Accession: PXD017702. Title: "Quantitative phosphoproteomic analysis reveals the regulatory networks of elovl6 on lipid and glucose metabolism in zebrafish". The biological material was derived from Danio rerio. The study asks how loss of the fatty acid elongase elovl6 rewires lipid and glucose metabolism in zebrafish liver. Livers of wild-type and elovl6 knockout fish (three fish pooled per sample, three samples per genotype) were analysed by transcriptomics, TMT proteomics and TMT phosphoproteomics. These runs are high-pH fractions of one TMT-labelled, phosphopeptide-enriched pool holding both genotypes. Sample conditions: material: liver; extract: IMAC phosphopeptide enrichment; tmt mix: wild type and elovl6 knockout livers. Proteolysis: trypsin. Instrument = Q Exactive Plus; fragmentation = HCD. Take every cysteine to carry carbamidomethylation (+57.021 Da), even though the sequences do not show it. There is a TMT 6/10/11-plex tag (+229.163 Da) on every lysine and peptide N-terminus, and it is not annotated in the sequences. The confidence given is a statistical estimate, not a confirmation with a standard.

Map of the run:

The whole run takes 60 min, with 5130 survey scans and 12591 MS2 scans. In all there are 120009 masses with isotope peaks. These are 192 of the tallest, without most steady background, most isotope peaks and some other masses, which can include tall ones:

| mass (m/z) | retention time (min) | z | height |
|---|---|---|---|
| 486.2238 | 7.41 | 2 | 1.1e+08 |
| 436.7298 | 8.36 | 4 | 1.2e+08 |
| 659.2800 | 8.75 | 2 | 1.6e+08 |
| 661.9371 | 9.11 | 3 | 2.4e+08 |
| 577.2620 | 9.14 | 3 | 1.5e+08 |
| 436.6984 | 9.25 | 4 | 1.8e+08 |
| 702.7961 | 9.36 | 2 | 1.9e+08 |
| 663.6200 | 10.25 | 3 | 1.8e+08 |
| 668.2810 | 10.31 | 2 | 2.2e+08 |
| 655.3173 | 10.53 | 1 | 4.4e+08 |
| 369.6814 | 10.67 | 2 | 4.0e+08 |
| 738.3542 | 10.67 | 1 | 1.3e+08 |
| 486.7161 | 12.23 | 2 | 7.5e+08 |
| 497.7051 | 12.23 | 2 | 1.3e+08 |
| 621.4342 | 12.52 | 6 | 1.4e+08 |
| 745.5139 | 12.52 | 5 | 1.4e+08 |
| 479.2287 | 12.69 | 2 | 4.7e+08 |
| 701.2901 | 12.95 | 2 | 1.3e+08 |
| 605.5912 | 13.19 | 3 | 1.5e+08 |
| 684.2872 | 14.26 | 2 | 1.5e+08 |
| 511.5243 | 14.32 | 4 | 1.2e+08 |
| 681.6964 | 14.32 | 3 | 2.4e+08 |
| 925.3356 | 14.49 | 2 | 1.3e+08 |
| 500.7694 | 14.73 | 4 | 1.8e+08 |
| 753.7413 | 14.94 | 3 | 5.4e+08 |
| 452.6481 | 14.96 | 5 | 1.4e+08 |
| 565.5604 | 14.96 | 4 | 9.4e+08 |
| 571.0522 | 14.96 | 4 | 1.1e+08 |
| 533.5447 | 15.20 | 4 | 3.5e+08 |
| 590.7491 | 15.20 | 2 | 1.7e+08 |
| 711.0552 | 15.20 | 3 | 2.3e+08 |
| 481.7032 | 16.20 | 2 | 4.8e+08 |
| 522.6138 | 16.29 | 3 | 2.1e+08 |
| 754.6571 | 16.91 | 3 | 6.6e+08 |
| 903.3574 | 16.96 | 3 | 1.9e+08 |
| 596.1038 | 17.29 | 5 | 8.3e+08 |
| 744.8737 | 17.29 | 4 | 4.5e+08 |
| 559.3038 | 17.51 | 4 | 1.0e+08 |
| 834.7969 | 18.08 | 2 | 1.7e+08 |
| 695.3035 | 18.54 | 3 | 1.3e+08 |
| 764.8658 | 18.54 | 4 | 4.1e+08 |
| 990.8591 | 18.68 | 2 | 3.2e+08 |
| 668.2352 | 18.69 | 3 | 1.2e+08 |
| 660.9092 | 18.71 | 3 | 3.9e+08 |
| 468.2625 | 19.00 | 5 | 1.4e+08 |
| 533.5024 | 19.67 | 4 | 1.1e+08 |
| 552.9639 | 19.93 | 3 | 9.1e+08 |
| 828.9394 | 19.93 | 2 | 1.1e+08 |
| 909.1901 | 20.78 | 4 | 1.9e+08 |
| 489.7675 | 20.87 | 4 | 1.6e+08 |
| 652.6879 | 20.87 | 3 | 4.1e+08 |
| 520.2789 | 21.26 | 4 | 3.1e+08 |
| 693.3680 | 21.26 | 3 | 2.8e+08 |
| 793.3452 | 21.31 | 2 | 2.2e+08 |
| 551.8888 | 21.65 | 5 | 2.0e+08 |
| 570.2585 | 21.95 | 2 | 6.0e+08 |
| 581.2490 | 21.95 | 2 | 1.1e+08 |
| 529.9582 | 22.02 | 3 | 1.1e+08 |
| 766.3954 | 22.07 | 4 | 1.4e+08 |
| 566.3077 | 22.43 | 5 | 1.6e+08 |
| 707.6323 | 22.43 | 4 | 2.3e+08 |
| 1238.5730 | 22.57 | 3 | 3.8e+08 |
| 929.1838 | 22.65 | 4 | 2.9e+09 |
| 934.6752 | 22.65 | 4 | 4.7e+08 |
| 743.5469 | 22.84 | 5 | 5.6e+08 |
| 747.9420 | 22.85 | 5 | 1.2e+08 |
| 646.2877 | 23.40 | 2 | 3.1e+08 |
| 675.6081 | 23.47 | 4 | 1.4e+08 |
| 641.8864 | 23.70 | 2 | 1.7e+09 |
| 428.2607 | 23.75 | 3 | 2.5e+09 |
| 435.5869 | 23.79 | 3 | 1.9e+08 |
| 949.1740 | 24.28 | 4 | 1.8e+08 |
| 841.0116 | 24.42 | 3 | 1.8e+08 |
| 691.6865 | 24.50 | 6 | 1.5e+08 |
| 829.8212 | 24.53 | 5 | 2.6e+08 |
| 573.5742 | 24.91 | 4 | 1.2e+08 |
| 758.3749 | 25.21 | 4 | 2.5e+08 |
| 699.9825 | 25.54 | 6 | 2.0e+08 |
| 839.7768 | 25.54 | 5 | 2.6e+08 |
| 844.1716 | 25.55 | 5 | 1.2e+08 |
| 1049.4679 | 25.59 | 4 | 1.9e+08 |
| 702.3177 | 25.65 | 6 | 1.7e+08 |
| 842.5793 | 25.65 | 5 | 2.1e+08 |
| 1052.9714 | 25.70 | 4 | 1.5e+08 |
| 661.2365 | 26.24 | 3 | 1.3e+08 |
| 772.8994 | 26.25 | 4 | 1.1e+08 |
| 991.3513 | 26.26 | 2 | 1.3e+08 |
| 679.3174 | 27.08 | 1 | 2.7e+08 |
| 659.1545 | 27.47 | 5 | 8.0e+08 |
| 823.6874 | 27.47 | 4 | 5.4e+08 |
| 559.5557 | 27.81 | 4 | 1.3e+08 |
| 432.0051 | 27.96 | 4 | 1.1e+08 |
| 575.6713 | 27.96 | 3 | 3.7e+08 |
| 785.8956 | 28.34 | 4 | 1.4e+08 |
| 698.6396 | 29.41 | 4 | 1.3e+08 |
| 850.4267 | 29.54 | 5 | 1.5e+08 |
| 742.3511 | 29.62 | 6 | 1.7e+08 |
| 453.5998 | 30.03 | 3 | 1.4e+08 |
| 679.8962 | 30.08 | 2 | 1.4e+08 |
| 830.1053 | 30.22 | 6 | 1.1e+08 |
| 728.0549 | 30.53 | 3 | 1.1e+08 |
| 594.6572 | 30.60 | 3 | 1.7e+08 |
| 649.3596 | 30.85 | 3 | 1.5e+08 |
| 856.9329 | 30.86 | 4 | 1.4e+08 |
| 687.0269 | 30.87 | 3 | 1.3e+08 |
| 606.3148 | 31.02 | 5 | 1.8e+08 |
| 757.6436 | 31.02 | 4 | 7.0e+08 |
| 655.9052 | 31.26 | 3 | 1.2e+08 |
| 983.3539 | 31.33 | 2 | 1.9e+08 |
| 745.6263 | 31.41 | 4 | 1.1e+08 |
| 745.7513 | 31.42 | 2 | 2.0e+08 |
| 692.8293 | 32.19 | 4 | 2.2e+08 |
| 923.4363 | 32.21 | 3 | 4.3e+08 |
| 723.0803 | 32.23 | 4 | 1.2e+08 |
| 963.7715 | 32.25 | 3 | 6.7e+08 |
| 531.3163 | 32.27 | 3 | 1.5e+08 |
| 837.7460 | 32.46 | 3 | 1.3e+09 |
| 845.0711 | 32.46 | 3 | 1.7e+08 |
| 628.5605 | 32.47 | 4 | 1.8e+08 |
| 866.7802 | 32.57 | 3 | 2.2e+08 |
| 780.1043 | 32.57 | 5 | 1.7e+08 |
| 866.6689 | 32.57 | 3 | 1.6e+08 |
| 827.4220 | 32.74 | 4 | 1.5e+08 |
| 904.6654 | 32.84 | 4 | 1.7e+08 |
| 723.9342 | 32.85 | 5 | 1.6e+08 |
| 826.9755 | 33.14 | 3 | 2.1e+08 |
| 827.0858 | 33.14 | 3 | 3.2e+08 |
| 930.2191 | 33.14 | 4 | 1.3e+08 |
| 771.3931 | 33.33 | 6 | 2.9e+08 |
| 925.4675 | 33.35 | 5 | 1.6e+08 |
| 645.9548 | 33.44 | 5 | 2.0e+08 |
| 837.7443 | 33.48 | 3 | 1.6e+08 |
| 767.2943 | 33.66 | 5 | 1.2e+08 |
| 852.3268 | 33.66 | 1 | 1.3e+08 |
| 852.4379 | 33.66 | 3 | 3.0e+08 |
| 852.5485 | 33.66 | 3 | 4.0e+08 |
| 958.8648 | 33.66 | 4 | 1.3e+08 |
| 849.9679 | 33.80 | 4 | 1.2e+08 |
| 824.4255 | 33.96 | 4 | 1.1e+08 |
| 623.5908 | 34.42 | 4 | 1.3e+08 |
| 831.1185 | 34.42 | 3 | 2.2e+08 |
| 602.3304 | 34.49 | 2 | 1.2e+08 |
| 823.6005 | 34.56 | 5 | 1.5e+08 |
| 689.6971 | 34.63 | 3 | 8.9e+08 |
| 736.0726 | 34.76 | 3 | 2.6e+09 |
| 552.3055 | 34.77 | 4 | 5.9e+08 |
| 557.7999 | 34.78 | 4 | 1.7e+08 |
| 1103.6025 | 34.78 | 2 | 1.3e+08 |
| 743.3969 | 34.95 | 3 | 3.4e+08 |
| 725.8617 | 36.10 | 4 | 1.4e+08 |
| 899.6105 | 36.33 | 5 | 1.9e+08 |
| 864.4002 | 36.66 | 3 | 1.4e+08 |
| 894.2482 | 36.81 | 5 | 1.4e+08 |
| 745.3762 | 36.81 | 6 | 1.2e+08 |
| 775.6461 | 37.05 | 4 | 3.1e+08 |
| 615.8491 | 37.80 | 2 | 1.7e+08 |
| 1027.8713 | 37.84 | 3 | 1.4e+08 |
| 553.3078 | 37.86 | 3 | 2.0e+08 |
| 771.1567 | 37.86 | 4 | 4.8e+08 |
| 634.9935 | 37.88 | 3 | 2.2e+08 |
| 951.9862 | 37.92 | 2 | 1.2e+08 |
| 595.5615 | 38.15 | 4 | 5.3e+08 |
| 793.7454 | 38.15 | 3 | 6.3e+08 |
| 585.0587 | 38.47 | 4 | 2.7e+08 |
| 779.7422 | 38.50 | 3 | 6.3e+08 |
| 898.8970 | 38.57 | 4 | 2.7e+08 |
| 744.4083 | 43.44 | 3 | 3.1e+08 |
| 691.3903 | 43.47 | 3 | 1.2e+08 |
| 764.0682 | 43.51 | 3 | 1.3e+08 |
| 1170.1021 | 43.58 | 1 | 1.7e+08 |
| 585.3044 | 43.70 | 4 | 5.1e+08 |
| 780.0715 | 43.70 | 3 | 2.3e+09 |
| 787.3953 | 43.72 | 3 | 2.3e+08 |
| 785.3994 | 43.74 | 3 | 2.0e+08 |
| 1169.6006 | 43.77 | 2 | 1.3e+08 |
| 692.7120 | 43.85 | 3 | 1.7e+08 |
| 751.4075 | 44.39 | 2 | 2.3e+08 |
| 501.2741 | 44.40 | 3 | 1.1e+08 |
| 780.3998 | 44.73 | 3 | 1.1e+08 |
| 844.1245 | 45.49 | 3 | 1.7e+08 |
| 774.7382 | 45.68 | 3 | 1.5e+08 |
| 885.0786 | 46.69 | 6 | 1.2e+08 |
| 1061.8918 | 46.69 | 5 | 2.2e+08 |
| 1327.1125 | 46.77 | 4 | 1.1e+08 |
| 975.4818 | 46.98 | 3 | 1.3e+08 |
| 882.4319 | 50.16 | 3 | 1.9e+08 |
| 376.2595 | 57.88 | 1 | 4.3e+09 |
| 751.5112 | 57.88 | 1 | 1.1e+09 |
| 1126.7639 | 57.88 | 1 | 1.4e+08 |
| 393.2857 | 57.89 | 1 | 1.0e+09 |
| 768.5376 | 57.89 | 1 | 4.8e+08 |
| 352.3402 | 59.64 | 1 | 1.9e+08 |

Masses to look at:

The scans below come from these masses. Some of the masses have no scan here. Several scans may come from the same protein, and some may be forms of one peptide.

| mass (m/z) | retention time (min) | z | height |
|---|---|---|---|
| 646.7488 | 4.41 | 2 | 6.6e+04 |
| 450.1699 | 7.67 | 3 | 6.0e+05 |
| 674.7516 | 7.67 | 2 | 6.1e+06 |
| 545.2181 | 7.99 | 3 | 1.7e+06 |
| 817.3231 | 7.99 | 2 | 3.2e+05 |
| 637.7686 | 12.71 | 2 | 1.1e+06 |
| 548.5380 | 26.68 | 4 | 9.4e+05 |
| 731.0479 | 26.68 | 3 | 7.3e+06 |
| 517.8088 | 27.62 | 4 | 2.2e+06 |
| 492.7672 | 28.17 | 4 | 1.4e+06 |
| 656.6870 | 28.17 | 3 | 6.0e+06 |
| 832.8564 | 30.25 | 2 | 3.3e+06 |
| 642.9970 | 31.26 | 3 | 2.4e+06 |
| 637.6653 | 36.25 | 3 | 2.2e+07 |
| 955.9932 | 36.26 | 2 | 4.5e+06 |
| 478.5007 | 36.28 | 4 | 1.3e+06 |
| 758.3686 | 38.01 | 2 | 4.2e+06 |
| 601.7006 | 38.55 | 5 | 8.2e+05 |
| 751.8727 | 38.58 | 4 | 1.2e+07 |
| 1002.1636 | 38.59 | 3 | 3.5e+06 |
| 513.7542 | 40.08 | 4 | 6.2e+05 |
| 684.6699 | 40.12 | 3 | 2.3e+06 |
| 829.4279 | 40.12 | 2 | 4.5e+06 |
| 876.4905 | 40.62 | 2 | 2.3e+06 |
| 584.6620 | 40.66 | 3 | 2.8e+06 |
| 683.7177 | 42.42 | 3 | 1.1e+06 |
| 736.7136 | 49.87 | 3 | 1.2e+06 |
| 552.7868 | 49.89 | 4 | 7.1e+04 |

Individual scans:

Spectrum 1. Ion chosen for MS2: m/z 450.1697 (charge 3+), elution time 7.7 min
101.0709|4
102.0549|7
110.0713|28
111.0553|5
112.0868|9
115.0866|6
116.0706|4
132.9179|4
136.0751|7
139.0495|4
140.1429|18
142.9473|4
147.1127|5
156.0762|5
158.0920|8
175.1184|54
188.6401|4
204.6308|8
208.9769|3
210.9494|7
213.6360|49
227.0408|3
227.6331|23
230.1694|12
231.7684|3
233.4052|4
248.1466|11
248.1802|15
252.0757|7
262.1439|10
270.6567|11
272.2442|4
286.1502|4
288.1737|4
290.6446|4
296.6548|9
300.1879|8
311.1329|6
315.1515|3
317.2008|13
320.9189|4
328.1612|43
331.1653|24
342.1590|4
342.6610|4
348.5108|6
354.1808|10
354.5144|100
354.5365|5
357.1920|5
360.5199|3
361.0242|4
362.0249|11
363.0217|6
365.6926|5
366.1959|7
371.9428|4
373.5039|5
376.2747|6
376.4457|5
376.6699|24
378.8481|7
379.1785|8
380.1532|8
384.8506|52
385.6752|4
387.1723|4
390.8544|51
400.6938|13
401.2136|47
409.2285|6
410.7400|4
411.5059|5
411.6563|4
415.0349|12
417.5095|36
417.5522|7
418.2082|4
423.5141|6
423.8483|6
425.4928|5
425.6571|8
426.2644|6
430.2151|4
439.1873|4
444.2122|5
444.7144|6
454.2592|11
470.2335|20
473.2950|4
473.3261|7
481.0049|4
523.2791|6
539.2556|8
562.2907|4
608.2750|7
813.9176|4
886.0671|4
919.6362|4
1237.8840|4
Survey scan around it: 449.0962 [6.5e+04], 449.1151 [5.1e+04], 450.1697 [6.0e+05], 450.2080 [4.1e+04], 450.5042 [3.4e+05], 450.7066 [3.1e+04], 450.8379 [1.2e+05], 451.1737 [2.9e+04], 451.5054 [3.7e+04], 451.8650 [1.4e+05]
Explained peaks: y(1) (175.1184) | y(3) (401.2136) | b(1) (317.2008) | b(2) (454.2592) | b(2)++ (227.6331) | b(3)++ (311.1329) | y(1)-NH3 (158.0920) | y(2)-H2O (286.1502) | y(4)-H3PO4 (470.2335) | b(3)-H3PO4 (523.2791) | b(3)-H3PO4++ (262.1439) | b(4)-H3PO4++ (342.1590) | b(5)-H3PO4++ (425.6571) | a(2) (426.2644) | p-H3PO4+++ (417.5095) | Imm-E (102.0549) | Imm-H (110.0713) | Imm-R-NH3 (112.0868) | intact tag (230.1694)
Candidates, best first:
#1 SHS[Phospho]CS[Phospho]PER (firm, 98%)
From: Bromodomain and PHD finger-containing protein 3 (brpf3b, F6P390)

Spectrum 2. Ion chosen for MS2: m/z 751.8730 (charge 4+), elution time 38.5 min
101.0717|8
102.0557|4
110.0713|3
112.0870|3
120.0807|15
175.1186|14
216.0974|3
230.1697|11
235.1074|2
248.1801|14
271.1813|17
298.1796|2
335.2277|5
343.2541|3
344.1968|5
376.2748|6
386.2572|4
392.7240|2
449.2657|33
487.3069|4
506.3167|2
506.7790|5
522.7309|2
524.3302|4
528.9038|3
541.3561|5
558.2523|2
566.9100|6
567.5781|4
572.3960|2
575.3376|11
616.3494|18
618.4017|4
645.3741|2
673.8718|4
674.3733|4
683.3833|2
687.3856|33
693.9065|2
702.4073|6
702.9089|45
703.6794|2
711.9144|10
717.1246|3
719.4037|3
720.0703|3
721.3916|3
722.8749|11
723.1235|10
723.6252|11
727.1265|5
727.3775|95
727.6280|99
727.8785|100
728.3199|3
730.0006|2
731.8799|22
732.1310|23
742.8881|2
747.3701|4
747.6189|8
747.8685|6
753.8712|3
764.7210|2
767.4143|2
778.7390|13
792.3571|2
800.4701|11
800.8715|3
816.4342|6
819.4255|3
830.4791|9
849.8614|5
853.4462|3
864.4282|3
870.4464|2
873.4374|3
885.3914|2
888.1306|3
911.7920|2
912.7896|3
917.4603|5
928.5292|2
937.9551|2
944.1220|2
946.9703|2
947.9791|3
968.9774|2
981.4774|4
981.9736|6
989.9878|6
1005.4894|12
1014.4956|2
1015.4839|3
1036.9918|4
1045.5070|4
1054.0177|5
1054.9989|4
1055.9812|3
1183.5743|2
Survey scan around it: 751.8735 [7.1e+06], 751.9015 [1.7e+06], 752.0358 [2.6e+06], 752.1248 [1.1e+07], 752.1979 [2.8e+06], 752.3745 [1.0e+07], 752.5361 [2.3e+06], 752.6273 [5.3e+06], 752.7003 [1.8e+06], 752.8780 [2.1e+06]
Explained peaks: y(1) (175.1186) | y(4) (541.3561) | y(4)++ (271.1813) | y(6)++ (392.7240) | y(7)++ (449.2657) | y(8)++ (506.7790) | b(2) (386.2572) | b(3) (487.3069) | b(4) (616.3494) | b(5) (687.3856) | b(6) (800.4701) | b(7) (928.5292) | b(22)+++ (944.1220) | y(4)-NH3 (524.3302) | y(6)-NH3 (767.4143) | y(14)-NH3++ (873.4374) | y(15)-NH3++ (946.9703) | y(16)-H3PO4++ (989.9878) | y(17)-H3PO4++ (1054.0177) | b(13)-H3PO4++ (819.4255) | b(15)-H3PO4++ (947.9791) | b(16)-H3PO4++ (1005.4894) | b(19)-H3PO4++ (1183.5743) | p-H3PO4++++ (727.3775) | p-H2O++++ (747.3701) | p-NH3++++ (747.6189) | Imm-Q (101.0717) | Imm-E (102.0557) | Imm-R-NH3 (112.0870) | Imm-F (120.0807) | intact tag (230.1697) | p-H3PO4++++ isotope (727.6280) | p-H3PO4++++ 2nd isotope (727.8785) | p-NH3++++ isotope (747.8685)
Candidates, best first:
#1 GVTEAIQS[Phospho]FSYRSQEDLNEPIRR (tentative, 50%)
#2 GVTEAIQSFSYRS[Phospho]QEDLNEPIRR (speculative, 30%)
#3 GVTEAIQSFS[Phospho]YRSQEDLNEPIRR (speculative, 20%)
The fragments leave the site open.
From: CLIP-associating protein 1a isoform X22 (clasp1a, A0AB32U1F3)

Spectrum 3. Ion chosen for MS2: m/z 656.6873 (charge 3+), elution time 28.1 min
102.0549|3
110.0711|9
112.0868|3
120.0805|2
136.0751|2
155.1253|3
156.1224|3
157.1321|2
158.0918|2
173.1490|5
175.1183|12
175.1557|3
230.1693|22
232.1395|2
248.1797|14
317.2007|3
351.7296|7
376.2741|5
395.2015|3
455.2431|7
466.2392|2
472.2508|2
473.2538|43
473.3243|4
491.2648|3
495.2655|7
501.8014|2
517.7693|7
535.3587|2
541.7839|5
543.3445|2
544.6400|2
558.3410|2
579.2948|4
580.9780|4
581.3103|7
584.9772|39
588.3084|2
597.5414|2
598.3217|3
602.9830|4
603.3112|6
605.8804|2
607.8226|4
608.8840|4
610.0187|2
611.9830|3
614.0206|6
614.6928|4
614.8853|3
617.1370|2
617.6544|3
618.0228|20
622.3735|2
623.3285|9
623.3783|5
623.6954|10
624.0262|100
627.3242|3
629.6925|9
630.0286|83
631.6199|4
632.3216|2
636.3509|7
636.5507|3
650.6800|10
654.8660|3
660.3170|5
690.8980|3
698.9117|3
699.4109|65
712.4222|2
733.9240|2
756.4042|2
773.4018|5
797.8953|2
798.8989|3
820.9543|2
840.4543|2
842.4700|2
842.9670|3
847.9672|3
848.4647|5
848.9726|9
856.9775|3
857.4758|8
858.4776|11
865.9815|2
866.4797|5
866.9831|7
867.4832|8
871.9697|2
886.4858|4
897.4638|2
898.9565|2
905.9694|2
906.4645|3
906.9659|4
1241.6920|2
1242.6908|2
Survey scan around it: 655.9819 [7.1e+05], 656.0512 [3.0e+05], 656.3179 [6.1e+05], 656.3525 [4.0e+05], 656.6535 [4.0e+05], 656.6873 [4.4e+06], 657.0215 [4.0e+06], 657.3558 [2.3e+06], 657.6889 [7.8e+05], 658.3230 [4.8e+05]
Explained peaks: y(1) (175.1183) | y(2) (232.1395) | y(3) (395.2015) | y(4) (466.2392) | y(6) (660.3170) | y(7) (773.4018) | y(8) (886.4858) | y(9)++ (622.3735) | y(11)++ (699.4109) | b(1) (317.2007) | b(6)++ (541.7839) | b(7)++ (598.3217) | b(8)++ (654.8660) | b(13)++ (897.4638) | y(1)-NH3 (158.0918) | y(11)-NH3++ (690.8980) | y(12)-H3PO4++ (733.9240) | b(3)-H3PO4 (473.2538) | b(5)-H3PO4 (627.3242) | b(8)-H3PO4++ (605.8804) | p-H3PO4+++ (624.0262) | p-H2O+++ (650.6800) | Imm-H (110.0711) | Imm-R-NH3 (112.0868) | Imm-Y (136.0751) | intact tag (230.1693)
Candidates, best first:
#1 SSS[Phospho]PGKLLGHAYGR (firm, 98%)
From: CLIP-associating protein 1a isoform X22 (clasp1a, A0AB32U1F3)

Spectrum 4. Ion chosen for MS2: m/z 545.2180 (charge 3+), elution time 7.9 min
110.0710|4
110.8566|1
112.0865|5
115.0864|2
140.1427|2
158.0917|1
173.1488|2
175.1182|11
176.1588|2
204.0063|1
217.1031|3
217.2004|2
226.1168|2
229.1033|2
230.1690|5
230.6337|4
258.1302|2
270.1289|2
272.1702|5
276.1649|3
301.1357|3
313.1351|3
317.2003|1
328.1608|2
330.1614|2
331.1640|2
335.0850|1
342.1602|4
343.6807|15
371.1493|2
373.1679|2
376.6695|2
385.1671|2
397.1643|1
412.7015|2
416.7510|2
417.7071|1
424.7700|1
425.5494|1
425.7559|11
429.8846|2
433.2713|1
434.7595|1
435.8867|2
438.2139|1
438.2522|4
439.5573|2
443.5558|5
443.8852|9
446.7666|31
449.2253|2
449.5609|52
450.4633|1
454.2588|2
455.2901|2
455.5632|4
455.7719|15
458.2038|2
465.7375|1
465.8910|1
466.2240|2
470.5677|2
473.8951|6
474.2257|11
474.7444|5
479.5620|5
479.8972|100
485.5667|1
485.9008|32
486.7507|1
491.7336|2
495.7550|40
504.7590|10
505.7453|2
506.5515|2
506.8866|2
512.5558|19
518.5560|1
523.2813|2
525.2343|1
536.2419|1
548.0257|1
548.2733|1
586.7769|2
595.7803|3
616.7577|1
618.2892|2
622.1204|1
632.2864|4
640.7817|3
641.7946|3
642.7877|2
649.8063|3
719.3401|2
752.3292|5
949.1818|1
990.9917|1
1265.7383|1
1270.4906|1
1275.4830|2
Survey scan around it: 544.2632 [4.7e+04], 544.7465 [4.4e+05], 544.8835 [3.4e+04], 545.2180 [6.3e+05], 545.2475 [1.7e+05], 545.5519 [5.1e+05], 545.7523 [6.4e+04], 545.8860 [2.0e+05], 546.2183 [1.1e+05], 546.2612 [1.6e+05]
Compared with scan 1, the neutral mass is about 285.14 Da heavier. Recurring here: scan 1's b(1), b(2) and y(1).
Explained peaks: y(1) (175.1182) | y(3)++ (230.6337) | y(5)++ (343.6807) | b(1) (317.2003) | b(2) (454.2588) | y(1)-NH3 (158.0917) | y(7)-H3PO4++ (458.2038) | b(3)-H3PO4 (523.2813) | b(4)-H3PO4++ (342.1602) | b(8)-H3PO4++ (616.7577) | p-H3PO4+++ (512.5558) | Imm-H (110.0710) | Imm-R-NH3 (112.0865) | intact tag (230.1690)
Candidates, best first:
#1 SHS[Phospho]CS[Phospho]PERER (good, 85%)
From: Bromodomain and PHD finger-containing protein 3 (brpf3b, F6P390)

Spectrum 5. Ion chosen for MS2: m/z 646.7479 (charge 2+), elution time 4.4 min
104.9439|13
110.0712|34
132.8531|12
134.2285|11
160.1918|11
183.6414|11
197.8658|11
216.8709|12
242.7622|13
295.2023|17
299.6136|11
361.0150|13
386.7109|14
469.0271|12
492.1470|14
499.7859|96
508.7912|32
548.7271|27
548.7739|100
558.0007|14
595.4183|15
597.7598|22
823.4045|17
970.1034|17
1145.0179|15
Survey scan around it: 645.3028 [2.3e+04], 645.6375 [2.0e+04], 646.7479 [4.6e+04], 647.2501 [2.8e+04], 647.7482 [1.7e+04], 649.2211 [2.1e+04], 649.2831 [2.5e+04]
Explained peaks: nothing assigned
Candidates, best first: not identified

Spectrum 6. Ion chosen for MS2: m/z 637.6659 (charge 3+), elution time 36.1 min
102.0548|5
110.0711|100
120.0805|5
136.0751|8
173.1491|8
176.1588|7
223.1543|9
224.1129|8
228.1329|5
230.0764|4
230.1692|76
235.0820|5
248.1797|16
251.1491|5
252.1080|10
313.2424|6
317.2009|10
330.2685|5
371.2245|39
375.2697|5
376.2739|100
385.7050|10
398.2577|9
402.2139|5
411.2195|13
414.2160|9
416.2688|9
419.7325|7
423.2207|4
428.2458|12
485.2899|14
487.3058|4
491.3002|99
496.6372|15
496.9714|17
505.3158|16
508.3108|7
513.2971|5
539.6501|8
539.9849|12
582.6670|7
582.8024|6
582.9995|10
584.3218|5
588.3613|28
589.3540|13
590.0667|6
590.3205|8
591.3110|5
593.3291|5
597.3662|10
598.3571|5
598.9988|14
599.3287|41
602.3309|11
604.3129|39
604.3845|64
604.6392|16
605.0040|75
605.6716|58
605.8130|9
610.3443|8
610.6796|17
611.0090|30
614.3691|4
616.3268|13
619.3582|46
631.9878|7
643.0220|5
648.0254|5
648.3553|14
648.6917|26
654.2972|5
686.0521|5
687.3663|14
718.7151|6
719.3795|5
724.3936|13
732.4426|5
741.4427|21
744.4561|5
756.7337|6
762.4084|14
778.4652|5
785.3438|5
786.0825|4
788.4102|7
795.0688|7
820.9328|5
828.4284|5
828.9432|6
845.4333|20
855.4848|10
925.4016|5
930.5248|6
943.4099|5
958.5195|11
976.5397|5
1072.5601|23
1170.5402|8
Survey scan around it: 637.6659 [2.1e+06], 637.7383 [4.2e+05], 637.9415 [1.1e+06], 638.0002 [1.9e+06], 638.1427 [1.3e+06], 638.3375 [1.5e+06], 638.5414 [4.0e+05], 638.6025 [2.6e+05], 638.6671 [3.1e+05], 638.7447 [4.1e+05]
Explained peaks: y(1) (376.2739) | y(2) (491.3002) | y(3) (604.3845) | y(4) (741.4427) | y(4)++ (371.2245) | y(5) (855.4848) | y(5)++ (428.2458) | y(7)++ (513.2971) | b(1) (317.2009) | b(2) (416.2688) | b(5) (785.3438) | b(7) (943.4099) | b(9) (1170.5402) | b(10)++ (654.2972) | y(5)-NH3++ (419.7325) | b(2)-H2O (398.2577) | b(3)-H3PO4 (485.2899) | b(4)-H3PO4 (616.3268) | b(5)-H3PO4 (687.3663) | b(6)-H3PO4 (788.4102) | b(7)-H3PO4 (845.4333) | b(7)-H2O (925.4016) | b(8)-H3PO4 (958.5195) | b(9)-H3PO4 (1072.5601) | p-H3PO4+++ (605.0040) | p-NH3+++ (631.9878) | internal-HI-CO (223.1543) | internal-NH-CO (224.1129) | internal-LN (228.1329) | internal-HI (251.1491) | internal-NH (252.1080) | Imm-H (110.0711) | intact tag (230.1692)
Candidates, best first:
#1 SVS[Phospho]MATGLNHIDK (firm, 99%)
From: BAR/IMD domain-containing adapter protein 2-like 1 (baiap2l1b, A0A8M3AYE5)

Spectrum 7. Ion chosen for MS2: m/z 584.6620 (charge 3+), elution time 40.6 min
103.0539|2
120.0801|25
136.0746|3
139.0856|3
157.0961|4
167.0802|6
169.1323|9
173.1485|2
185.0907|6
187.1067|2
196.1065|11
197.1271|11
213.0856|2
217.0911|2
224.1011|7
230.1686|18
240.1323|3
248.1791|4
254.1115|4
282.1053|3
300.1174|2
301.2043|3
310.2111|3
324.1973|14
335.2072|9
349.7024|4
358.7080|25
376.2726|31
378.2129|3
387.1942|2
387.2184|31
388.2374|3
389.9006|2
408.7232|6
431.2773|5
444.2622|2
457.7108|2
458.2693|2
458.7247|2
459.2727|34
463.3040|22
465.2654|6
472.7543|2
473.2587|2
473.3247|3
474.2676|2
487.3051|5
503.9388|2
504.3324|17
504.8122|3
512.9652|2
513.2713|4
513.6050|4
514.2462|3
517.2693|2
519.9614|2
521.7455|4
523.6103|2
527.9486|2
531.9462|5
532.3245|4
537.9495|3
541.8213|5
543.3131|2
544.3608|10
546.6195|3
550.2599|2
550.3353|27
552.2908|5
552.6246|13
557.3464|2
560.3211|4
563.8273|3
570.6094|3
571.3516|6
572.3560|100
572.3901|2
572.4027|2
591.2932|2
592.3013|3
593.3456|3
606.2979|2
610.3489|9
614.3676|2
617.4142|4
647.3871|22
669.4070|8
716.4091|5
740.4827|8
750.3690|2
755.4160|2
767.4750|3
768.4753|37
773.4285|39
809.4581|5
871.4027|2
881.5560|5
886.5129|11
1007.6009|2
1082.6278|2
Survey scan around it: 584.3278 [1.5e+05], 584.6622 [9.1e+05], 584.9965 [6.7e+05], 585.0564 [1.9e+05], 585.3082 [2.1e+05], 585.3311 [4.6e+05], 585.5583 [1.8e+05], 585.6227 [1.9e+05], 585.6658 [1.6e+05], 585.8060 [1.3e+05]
Explained peaks: y(1) (376.2726) | y(2) (463.3040) | y(3) (550.3353) | y(4) (647.3871) | y(4)++ (324.1973) | y(6) (871.4027) | b(1) (301.2043) | b(2) (388.2374) | b(3) (459.2727) | b(4) (572.3560) | b(5) (669.4070) | b(6) (768.4753) | b(7) (881.5560) | y(3)-H2O (532.3245) | y(5)-H3PO4 (716.4091) | y(5)-H3PO4++ (358.7080) | y(6)-H3PO4 (773.4285) | y(6)-H3PO4++ (387.2184) | y(7)-H3PO4 (886.5129) | y(9)-H3PO4 (1082.6278) | y(9)-H3PO4++ (541.8213) | b(9)-H3PO4 (1007.6009) | a(3) (431.2773) | a(4) (544.3608) | a(6) (740.4827) | internal-PS-CO (157.0961) | internal-PS-H2O (167.0802) | internal-PV-CO (169.1323) | internal-PS (185.0907) | internal-PV (197.1271) | internal-IPV (310.2111) | intact tag (230.1686)
Candidates, best first:
#1 ASAIPVIGS[Phospho]PSSK (firm, 99%)
From: Protein FAM13A isoform X1 (fam13a, A0AC58JWH4)

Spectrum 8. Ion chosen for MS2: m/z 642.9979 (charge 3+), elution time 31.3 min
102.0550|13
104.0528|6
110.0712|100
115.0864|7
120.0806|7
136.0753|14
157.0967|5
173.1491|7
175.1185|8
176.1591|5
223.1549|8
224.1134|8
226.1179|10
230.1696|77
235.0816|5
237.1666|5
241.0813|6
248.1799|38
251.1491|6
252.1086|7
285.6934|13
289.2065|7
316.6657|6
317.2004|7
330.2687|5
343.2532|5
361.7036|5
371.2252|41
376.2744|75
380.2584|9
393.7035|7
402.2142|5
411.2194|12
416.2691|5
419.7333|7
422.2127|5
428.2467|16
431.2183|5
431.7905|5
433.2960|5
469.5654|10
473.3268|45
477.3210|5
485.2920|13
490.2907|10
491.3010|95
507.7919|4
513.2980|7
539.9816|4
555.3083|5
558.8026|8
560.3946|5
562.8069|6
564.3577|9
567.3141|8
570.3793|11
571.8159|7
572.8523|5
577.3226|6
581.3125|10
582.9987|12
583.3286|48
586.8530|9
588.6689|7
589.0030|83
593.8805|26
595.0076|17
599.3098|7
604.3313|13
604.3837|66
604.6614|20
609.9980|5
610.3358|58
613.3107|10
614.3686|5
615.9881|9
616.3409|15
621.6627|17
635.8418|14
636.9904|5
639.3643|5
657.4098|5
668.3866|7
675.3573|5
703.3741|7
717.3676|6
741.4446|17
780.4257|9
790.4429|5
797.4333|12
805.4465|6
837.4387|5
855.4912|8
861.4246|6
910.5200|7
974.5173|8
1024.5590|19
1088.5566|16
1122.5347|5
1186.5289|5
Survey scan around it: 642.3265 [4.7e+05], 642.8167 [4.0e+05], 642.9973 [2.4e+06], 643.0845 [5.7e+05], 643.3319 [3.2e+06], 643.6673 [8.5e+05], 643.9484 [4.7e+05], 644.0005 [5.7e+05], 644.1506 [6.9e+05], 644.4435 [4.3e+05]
Compared with scan 6, this peptide measures about 16.00 Da heavier. Recurring here: scan 6's y(1), y(2), y(3), y(4), y(4)++, y(5), y(5)++ and y(7)++. Shifted by that mass: that scan's b(9) to 1186.5289.
Explained peaks: y(1) (376.2744) | y(2) (491.3010) | y(3) (604.3837) | y(4) (741.4446) | y(4)++ (371.2252) | y(5) (855.4912) | y(5)++ (428.2467) | y(7)++ (513.2980) | b(1) (317.2004) | b(2) (416.2691) | b(9) (1186.5289) | y(5)-NH3++ (419.7333) | y(8)-NH3++ (555.3083) | b(3)-H3PO4 (485.2920) | b(7)-H3PO4 (861.4246) | b(8)-H3PO4 (974.5173) | b(9)-H3PO4 (1088.5566) | b(9)-CH4SO (1122.5347) | b(10)-H3PO4++ (613.3107) | a(1) (289.2065) | p-H3PO4+++ (610.3358) | p-CH4SO+++ (621.6627) | p-H2O+++ (636.9904) | internal-HI-CO (223.1549) | internal-NH-CO (224.1134) | internal-HI (251.1491) | internal-NH (252.1086) | internal-GLNH (422.2127) | Imm-M (104.0528) | Imm-H (110.0712) | intact tag (230.1696)
Candidates, best first:
#1 SVS[Phospho]M[Oxidation]ATGLNHIDK (firm, 98%)
From: BAR/IMD domain-containing adapter protein 2-like 1 (baiap2l1b, A0A8M3AYE5)

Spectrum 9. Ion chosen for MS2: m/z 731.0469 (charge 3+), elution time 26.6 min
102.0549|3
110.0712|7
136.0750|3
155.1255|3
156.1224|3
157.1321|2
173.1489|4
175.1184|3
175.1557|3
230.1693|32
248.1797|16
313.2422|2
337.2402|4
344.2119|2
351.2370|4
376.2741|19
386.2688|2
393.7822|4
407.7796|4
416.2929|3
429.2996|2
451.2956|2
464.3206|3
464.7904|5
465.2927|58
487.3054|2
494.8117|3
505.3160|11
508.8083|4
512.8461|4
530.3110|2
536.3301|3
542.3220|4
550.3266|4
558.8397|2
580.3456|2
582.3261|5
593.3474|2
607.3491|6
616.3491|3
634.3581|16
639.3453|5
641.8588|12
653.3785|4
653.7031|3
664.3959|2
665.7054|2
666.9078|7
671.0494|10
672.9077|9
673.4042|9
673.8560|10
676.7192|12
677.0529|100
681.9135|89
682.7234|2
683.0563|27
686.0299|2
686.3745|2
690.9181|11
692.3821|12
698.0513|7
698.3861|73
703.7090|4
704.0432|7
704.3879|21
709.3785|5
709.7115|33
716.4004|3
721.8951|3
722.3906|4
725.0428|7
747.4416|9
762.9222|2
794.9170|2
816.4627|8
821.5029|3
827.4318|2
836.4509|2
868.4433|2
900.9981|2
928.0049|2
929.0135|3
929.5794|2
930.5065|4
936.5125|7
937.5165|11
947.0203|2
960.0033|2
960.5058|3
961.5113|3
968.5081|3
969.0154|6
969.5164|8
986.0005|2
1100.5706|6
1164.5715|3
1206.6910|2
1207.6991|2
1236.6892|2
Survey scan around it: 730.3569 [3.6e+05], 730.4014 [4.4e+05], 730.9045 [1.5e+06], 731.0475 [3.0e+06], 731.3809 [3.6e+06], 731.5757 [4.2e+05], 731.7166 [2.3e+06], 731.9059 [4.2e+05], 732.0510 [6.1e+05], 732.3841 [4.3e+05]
Explained peaks: y(1) (376.2741) | y(2) (505.3160) | y(3) (634.3581) | y(4) (747.4416) | b(1) (344.2119) | b(2)++ (351.2370) | b(3)++ (407.7796) | b(4) (929.5794) | b(4)++ (465.2927) | b(5)++ (508.8083) | b(6)++ (582.3261) | b(7)++ (639.3453) | y(2)-H2O (487.3054) | y(3)-H2O (616.3491) | y(5)-H3PO4 (816.4627) | y(6)-H3PO4 (930.5065) | y(8)-H3PO4 (1164.5715) | b(8)-H3PO4++ (673.8560) | b(10)-H3PO4++ (794.9170) | p-H3PO4+++ (698.3861) | p-CH4SO+++ (709.7115) | p-H2O+++ (725.0428) | internal-KLDS (673.4042) | Imm-E (102.0549) | intact tag (230.1693)
Candidates, best first:
#1 NKLDSM[Oxidation]NS[Phospho]IEEK (firm, 99%)
From: Rab11 family-interacting protein 2 (rab11fip2, A0A0R4ID81)

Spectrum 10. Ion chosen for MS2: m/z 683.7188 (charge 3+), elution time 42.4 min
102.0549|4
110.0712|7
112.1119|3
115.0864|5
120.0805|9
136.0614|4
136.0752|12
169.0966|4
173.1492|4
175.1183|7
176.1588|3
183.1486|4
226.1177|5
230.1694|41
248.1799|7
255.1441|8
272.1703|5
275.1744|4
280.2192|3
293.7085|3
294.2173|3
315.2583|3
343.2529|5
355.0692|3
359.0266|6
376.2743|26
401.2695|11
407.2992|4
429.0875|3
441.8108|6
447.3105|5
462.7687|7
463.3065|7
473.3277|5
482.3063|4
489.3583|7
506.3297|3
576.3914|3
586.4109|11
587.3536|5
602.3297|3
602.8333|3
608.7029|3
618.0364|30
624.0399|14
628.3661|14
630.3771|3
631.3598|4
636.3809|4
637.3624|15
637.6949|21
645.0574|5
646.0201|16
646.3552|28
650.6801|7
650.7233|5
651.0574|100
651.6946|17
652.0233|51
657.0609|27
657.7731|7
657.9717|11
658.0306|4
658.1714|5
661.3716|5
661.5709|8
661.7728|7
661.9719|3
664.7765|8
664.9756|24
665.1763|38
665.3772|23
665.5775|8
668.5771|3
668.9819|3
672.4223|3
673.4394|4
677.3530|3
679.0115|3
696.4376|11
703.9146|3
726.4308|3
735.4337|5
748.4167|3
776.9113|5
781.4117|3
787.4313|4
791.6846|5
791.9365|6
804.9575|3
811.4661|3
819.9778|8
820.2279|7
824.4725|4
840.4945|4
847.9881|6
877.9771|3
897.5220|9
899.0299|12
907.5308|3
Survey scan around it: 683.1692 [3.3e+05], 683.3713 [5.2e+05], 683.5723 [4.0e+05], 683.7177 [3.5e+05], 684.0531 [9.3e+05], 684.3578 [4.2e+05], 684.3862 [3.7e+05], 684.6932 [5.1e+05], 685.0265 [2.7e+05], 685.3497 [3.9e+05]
Explained peaks: y(1) (175.1183) | y(2) (272.1703) | y(4) (482.3063) | y(6) (696.4376) | y(7) (811.4661) | b(1) (343.2529) | b(3)++ (407.2992) | b(7)++ (677.3530) | y(2)-NH3 (255.1441) | y(11)-H3PO4++ (748.4167) | y(12)-H3PO4++ (804.9575) | b(4)-H3PO4++ (441.8108) | b(5)-H3PO4++ (506.3297) | b(7)-H3PO4++ (628.3661) | b(9)-H3PO4++ (735.4337) | b(11)-H3PO4++ (840.4945) | a(1) (315.2583) | p-H3PO4+++ (651.0574) | Imm-E (102.0549) | intact tag (230.1694)
Candidates, best first:
#1 LLKS[Phospho]EEDLTPIPR (firm, 99%)
From: Protein FAM13A isoform X1 (fam13a, A0AC58JWH4)

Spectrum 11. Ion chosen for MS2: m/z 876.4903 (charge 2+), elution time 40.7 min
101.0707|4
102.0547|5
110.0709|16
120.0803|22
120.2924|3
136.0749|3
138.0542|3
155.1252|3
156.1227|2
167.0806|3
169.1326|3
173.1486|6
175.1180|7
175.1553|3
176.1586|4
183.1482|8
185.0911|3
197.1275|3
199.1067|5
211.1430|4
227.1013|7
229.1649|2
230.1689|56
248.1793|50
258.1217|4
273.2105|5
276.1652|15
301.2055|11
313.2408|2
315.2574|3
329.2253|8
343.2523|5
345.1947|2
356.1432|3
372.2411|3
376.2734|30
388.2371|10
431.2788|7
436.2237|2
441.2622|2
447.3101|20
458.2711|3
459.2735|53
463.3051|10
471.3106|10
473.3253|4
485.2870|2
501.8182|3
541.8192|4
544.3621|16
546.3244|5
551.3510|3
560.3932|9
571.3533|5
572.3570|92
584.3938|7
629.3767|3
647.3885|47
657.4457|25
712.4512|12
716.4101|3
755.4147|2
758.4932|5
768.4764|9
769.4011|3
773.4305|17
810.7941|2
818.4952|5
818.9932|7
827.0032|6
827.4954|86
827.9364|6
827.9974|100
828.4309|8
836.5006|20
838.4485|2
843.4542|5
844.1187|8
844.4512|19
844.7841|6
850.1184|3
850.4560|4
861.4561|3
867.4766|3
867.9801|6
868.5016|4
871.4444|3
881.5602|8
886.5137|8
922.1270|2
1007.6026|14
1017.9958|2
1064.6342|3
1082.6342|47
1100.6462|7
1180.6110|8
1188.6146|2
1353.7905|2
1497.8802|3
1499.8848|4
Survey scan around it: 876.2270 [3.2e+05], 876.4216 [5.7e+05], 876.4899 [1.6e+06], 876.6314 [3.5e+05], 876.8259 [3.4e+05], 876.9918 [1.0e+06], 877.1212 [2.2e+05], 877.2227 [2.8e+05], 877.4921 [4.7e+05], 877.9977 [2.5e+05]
The same neutral mass as scan 7, at another charge and at about the same time. Recurring here: scan 7's b(2), b(3), b(4), b(6), b(7), y(1), y(2) and y(4).
Explained peaks: y(1) (376.2734) | y(2) (463.3051) | y(4) (647.3885) | y(9) (1180.6110) | b(1) (301.2055) | b(2) (388.2371) | b(3) (459.2735) | b(4) (572.3570) | b(6) (768.4764) | b(7) (881.5602) | y(4)-H2O (629.3767) | y(5)-H3PO4 (716.4101) | y(6)-H3PO4 (773.4305) | y(7)-H3PO4 (886.5137) | y(9)-H3PO4 (1082.6342) | y(9)-H3PO4++ (541.8192) | y(12)-H3PO4 (1353.7905) | b(3)-H2O (441.2622) | b(9)-H3PO4 (1007.6026) | a(1) (273.2105) | a(3) (431.2788) | a(4) (544.3621) | p-H3PO4++ (827.4954) | p-H2O++ (867.4766) | internal-PS-H2O (167.0806) | internal-PV-CO (169.1326) | internal-IP-CO (183.1482) | internal-PS (185.0911) | internal-PV (197.1275) | internal-IP (211.1430) | intact tag (230.1689) | p-H3PO4++ isotope (827.9974) | p-H2O++ isotope (867.9801)
Candidates, best first:
#1 ASAIPVIGS[Phospho]PSSK (firm, 99%)
From: Protein FAM13A isoform X1 (fam13a, A0AC58JWH4)

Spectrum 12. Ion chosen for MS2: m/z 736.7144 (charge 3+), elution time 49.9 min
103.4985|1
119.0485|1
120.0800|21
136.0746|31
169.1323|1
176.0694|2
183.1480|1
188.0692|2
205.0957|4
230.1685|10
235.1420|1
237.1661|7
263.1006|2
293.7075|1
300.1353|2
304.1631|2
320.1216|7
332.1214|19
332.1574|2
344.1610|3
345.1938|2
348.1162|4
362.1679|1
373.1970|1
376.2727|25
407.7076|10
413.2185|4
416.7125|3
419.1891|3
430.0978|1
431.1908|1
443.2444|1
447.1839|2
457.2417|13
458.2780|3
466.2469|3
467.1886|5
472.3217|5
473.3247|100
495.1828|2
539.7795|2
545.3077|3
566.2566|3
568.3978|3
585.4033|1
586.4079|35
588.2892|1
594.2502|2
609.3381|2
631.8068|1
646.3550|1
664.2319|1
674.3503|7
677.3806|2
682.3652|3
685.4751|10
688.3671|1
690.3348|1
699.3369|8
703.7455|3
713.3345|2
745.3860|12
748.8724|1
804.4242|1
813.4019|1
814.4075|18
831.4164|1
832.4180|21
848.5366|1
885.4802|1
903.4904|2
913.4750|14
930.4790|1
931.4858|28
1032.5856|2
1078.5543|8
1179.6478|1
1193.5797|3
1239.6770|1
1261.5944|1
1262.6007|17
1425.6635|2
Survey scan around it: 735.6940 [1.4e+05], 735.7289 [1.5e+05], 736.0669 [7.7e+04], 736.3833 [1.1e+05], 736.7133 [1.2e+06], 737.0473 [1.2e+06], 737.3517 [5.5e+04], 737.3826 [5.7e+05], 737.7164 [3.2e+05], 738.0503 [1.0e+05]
Explained peaks: y(1) (376.2727) | y(2) (473.3247) | y(2)++ (237.1661) | y(3) (586.4079) | y(3)++ (293.7075) | y(4) (685.4751) | y(5) (848.5366) | b(1) (345.1938) | b(2) (458.2780) | b(3) (545.3077) | b(4) (674.3503) | b(5) (745.3860) | b(6) (832.4180) | b(7) (931.4858) | b(8) (1078.5543) | b(9) (1193.5797) | y(3)-H2O (568.3978) | y(7)-H3PO4 (1032.5856) | y(8)-H3PO4 (1179.6478) | b(6)-H2O (814.4075) | b(7)-H2O (913.4750) | b(10)-H3PO4 (1262.6007) | b(11)-H3PO4 (1425.6635) | a(4) (646.3550) | a(6) (804.4242) | a(7) (903.4904) | internal-FD (263.1006) | internal-VFD (362.1679) | internal-FDS[Phospho] (430.0978) | Imm-F (120.0800) | Imm-Y (136.0746) | intact tag (230.1685)
Candidates, best first:
#1 DISEASVFDS[Phospho]YVLPK (firm, 99%)
From: 40S ribosomal protein S26 (rps26l, Q6PBZ2)

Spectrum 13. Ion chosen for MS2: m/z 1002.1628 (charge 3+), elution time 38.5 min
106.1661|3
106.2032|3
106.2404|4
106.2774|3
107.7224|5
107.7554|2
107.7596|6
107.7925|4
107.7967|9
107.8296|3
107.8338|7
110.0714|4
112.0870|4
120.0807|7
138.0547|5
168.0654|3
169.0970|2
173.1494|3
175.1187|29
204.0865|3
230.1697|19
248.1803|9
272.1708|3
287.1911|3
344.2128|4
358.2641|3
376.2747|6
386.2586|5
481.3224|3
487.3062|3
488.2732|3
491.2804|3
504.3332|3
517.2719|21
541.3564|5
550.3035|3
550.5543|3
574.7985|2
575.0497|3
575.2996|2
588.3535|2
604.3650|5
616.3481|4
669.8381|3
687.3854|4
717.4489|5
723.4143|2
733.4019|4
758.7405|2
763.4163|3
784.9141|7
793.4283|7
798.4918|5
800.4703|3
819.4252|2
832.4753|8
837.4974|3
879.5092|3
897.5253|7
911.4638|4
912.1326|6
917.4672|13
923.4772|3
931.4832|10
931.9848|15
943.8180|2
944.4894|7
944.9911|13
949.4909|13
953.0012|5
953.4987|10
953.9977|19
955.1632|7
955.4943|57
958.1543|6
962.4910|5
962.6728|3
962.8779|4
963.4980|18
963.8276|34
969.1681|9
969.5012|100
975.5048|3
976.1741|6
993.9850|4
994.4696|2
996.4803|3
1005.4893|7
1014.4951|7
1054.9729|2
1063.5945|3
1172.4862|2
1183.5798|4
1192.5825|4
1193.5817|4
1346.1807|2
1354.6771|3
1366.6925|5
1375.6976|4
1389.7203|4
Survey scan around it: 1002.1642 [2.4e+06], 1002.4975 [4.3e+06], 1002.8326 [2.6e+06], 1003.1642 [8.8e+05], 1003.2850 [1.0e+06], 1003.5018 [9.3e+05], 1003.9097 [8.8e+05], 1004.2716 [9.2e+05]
Explained peaks: y(1) (175.1187) | y(4) (541.3564) | y(7) (897.5253) | b(1) (287.1911) | b(2) (386.2586) | b(3) (487.3062) | b(4) (616.3481) | b(5) (687.3854) | b(6) (800.4703) | b(12)++ (784.9141) | y(7)-H2O (879.5092) | y(11)-H3PO4++ (669.8381) | b(13)-H3PO4++ (819.4252) | b(16)-H3PO4++ (1005.4893) | b(19)-H3PO4++ (1183.5798) | b(22)-H3PO4++ (1366.6925) | a(2) (358.2641) | a(4) (588.3535) | p-H3PO4+++ (969.5012) | p-NH3+++ (996.4803) | Imm-R-NH3 (112.0870) | Imm-F (120.0807) | intact tag (230.1697)
Candidates, best first:
#1 GVTEAIQSFSYRS[Phospho]QEDLNEPIRR (good, 85%)
#2 GVTEAIQS[Phospho]FSYRSQEDLNEPIRR (speculative, 10%)
The fragments leave the site open.
From: CLIP-associating protein 1a isoform X22 (clasp1a, A0AB32U1F3)

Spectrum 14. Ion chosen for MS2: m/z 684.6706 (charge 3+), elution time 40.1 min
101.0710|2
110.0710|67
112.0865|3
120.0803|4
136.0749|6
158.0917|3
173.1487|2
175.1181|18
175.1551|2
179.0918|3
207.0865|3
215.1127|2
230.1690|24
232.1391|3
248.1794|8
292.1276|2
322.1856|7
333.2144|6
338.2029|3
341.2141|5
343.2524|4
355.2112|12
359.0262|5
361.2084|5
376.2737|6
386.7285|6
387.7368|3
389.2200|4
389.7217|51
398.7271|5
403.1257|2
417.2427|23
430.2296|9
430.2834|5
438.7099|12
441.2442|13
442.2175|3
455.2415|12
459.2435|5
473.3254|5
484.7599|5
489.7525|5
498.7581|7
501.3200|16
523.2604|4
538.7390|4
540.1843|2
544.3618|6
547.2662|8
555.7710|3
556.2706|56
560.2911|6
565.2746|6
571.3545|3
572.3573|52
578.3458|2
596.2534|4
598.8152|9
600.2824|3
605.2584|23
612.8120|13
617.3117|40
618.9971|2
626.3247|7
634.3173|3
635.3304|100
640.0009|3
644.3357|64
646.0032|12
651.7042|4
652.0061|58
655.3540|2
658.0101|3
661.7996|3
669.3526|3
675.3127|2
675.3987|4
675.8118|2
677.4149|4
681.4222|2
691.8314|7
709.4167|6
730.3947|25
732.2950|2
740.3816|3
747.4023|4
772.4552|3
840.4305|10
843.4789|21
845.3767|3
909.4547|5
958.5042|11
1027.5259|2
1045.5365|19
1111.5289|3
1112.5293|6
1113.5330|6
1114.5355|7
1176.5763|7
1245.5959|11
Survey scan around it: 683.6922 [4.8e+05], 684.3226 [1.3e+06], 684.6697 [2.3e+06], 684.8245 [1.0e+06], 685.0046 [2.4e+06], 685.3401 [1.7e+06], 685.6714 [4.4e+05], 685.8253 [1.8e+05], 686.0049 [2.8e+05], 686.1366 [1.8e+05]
Explained peaks: y(1) (175.1181) | y(2) (322.1856) | y(3) (459.2435) | y(4) (560.2911) | y(5) (617.3117) | y(6) (730.3947) | y(7) (843.4789) | y(8) (958.5042) | y(9) (1045.5365) | y(10) (1176.5763) | b(1) (343.2524) | b(2) (430.2834) | b(3) (501.3200) | b(4) (572.3573) | b(5) (709.4167) | b(5)++ (355.2112) | b(6)++ (438.7099) | b(9)++ (605.2584) | b(10)++ (661.7996) | y(1)-NH3 (158.0917) | y(3)-NH3 (442.2175) | y(5)-NH3 (600.2824) | y(9)-H2O (1027.5259) | y(11)-H3PO4 (1245.5959) | y(12)-H3PO4++ (691.8314) | b(6)-H3PO4++ (389.7217) | b(7)-H3PO4++ (455.2415) | b(8)-H3PO4++ (498.7581) | b(8)-H2O++ (538.7390) | b(9)-H3PO4 (1111.5289) | b(9)-H3PO4++ (556.2706) | b(9)-H2O++ (596.2534) | b(10)-H3PO4++ (612.8120) | b(11)-H3PO4++ (669.3526) | a(3) (473.3254) | a(4) (544.3618) | a(5) (681.4222) | p-H3PO4+++ (652.0061) | Imm-H (110.0710) | Imm-R-NH3 (112.0865) | Imm-F (120.0803) | intact tag (230.1690)
Candidates, best first:
#1 LSAAHS[Phospho]MSDLIGTHFR (firm, 99%)
From: Rab11 family-interacting protein 2 (rab11fip2, A0A0R4ID81)

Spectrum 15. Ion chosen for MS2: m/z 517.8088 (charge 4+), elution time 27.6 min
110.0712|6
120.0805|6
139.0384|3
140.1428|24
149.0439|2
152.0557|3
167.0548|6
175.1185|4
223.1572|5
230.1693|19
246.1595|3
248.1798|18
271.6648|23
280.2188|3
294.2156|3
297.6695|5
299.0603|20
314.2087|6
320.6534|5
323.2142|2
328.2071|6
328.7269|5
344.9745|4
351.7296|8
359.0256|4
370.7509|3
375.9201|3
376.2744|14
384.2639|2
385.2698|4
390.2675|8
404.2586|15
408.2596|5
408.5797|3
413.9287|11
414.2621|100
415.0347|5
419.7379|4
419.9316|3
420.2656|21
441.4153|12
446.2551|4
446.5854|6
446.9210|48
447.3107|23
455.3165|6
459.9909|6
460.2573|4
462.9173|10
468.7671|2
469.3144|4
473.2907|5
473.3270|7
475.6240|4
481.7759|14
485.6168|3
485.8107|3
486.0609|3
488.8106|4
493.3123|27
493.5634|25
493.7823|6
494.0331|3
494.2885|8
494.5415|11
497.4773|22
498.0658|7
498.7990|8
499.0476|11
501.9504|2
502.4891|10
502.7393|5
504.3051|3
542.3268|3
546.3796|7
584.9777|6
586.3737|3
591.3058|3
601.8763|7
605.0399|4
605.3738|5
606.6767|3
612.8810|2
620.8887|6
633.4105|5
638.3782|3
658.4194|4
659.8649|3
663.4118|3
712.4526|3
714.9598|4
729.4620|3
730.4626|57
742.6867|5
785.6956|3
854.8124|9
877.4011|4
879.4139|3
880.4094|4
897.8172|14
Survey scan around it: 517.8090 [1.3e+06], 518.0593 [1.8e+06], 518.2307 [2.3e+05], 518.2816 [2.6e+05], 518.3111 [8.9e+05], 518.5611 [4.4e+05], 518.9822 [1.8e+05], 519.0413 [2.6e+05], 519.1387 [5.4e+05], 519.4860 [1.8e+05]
Explained peaks: y(1) (376.2744) | y(2) (447.3107) | y(3) (546.3796) | y(4) (633.4105) | y(5) (730.4626) | y(7)++ (601.8763) | y(8)++ (658.4194) | y(9)++ (714.9598) | b(3)++ (320.6534) | b(6)+++ (408.5797) | b(7)+++ (446.9210) | y(5)-H2O (712.4526) | b(3)-H3PO4 (542.3268) | b(3)-H3PO4++ (271.6648) | b(4)-H3PO4++ (328.2071) | b(7)-H3PO4++ (620.8887) | p-H3PO4++++ (493.3123) | internal-IKD (586.3737) | intact tag (230.1693) | p-H3PO4++++ isotope (493.5634)
Candidates, best first:
#1 RSS[Phospho]IIKDPSVAK (fair, 65%)
#2 RS[Phospho]SIIKDPSVAK (speculative, 30%)
The fragments leave the site open.
From: Phosphoinositide phospholipase C (plcl1, A0A8M1QKN6)

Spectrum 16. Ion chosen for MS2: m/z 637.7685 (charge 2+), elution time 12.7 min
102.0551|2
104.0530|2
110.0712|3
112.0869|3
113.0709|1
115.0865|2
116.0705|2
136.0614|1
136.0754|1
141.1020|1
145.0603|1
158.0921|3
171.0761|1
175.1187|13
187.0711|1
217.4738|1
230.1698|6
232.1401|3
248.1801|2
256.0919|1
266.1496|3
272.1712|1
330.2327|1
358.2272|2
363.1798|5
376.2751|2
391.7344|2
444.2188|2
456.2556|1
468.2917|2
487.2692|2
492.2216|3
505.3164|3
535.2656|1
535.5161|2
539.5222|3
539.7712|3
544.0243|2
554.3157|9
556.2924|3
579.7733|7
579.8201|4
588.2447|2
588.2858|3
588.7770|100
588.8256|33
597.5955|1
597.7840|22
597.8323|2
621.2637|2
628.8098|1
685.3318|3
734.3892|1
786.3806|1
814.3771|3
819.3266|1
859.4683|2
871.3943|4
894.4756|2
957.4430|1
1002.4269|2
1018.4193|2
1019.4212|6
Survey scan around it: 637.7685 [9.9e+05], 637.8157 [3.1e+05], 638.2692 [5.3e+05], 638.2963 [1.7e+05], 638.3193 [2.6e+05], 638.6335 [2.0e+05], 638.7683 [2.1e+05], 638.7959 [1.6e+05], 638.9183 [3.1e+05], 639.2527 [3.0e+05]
Explained peaks: y(1) (175.1187) | y(3) (363.1798) | y(4) (492.2216) | y(5) (621.2637) | b(1) (358.2272) | b(2) (487.2692) | y(1)-NH3 (158.0921) | y(7)-H3PO4 (819.3266) | b(3)-H3PO4 (556.2924) | b(4)-H3PO4 (685.3318) | b(5)-H3PO4 (814.3771) | b(6)-H3PO4 (871.3943) | b(7)-H3PO4 (1002.4269) | a(1) (330.2327) | p-H3PO4++ (588.7770) | internal-EG (187.0711) | Imm-E (102.0551) | Imm-M (104.0530) | Imm-R-NH3 (112.0869) | intact tag (230.1698)
Candidates, best first:
#1 QES[Phospho]EEGMR (firm, 99%)
From: Calcium/calmodulin-dependent protein kinase kinase 2 isoform X1 (camkk2, A0AC58IA97)

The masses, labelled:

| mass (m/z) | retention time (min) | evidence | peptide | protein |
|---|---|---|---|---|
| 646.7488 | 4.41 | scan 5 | no label | - |
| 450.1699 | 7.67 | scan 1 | SHS[Phospho]CS[Phospho]PER | brpf3b |
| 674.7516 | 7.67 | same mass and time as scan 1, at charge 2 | SHS[Phospho]CS[Phospho]PER | brpf3b |
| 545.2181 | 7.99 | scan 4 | SHS[Phospho]CS[Phospho]PERER | brpf3b |
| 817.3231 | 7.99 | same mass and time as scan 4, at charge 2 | SHS[Phospho]CS[Phospho]PERER | brpf3b |
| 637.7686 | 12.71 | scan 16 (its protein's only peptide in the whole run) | QES[Phospho]EEGMR | camkk2 (rests on one peptide) |
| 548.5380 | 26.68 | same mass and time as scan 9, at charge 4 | NKLDSM[Oxidation]NS[Phospho]IEEK | rab11fip2 |
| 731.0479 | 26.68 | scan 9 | NKLDSM[Oxidation]NS[Phospho]IEEK | rab11fip2 |
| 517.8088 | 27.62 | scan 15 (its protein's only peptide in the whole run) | RSS[Phospho]IIKDPSVAK (site uncertain) | plcl1 (rests on one peptide) |
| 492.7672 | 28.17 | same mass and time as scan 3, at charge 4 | SSS[Phospho]PGKLLGHAYGR | clasp1a |
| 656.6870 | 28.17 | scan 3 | SSS[Phospho]PGKLLGHAYGR | clasp1a |
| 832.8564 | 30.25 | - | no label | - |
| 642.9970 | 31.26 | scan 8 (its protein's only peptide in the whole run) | SVS[Phospho]M[Oxidation]ATGLNHIDK | baiap2l1b (rests on one peptide) |
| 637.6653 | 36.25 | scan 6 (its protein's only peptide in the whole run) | SVS[Phospho]MATGLNHIDK | baiap2l1b (rests on one peptide) |
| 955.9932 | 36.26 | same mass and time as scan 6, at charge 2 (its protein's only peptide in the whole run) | SVS[Phospho]MATGLNHIDK | baiap2l1b (rests on one peptide) |
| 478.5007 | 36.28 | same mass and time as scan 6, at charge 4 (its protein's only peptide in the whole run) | SVS[Phospho]MATGLNHIDK | baiap2l1b (rests on one peptide) |
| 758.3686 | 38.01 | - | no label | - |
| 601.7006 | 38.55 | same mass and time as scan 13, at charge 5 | GVTEAIQSFSYRS[Phospho]QEDLNEPIRR (site uncertain) | clasp1a |
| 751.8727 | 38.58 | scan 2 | GVTEAIQS[Phospho]FSYRSQEDLNEPIRR (site uncertain) | clasp1a |
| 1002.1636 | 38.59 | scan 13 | GVTEAIQSFSYRS[Phospho]QEDLNEPIRR (site uncertain) | clasp1a |
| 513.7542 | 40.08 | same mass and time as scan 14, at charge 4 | LSAAHS[Phospho]MSDLIGTHFR | rab11fip2 |
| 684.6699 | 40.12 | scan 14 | LSAAHS[Phospho]MSDLIGTHFR | rab11fip2 |
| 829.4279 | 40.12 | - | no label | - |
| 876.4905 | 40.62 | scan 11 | ASAIPVIGS[Phospho]PSSK | fam13a |
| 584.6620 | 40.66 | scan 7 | ASAIPVIGS[Phospho]PSSK | fam13a |
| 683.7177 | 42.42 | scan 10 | LLKS[Phospho]EEDLTPIPR | fam13a |
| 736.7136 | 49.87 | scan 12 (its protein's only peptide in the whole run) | DISEASVFDS[Phospho]YVLPK | rps26l (rests on one peptide) |
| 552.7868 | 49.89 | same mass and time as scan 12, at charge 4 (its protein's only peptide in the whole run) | DISEASVFDS[Phospho]YVLPK | rps26l (rests on one peptide) |

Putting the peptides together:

- Scans 1 and 4: 2 peptides of Bromodomain and PHD finger-containing protein 3 (brpf3b, F6P390). These scans cover residues 1004-1013 of its 1222 residues.
- Scans 2, 3 and 13: 2 peptides of CLIP-associating protein 1a isoform X22 (clasp1a, A0AB32U1F3). These scans cover residues 684-697 and 1155-1177 of its 1525 residues.
- Scans 7, 10 and 11: 2 peptides of Protein FAM13A isoform X1 (fam13a, A0AC58JWH4). These scans cover residues 804-816 and 923-935 of its 1096 residues.
- Scans 9 and 14: 2 peptides of Rab11 family-interacting protein 2 (rab11fip2, A0A0R4ID81). These scans cover residues 227-254 of its 478 residues.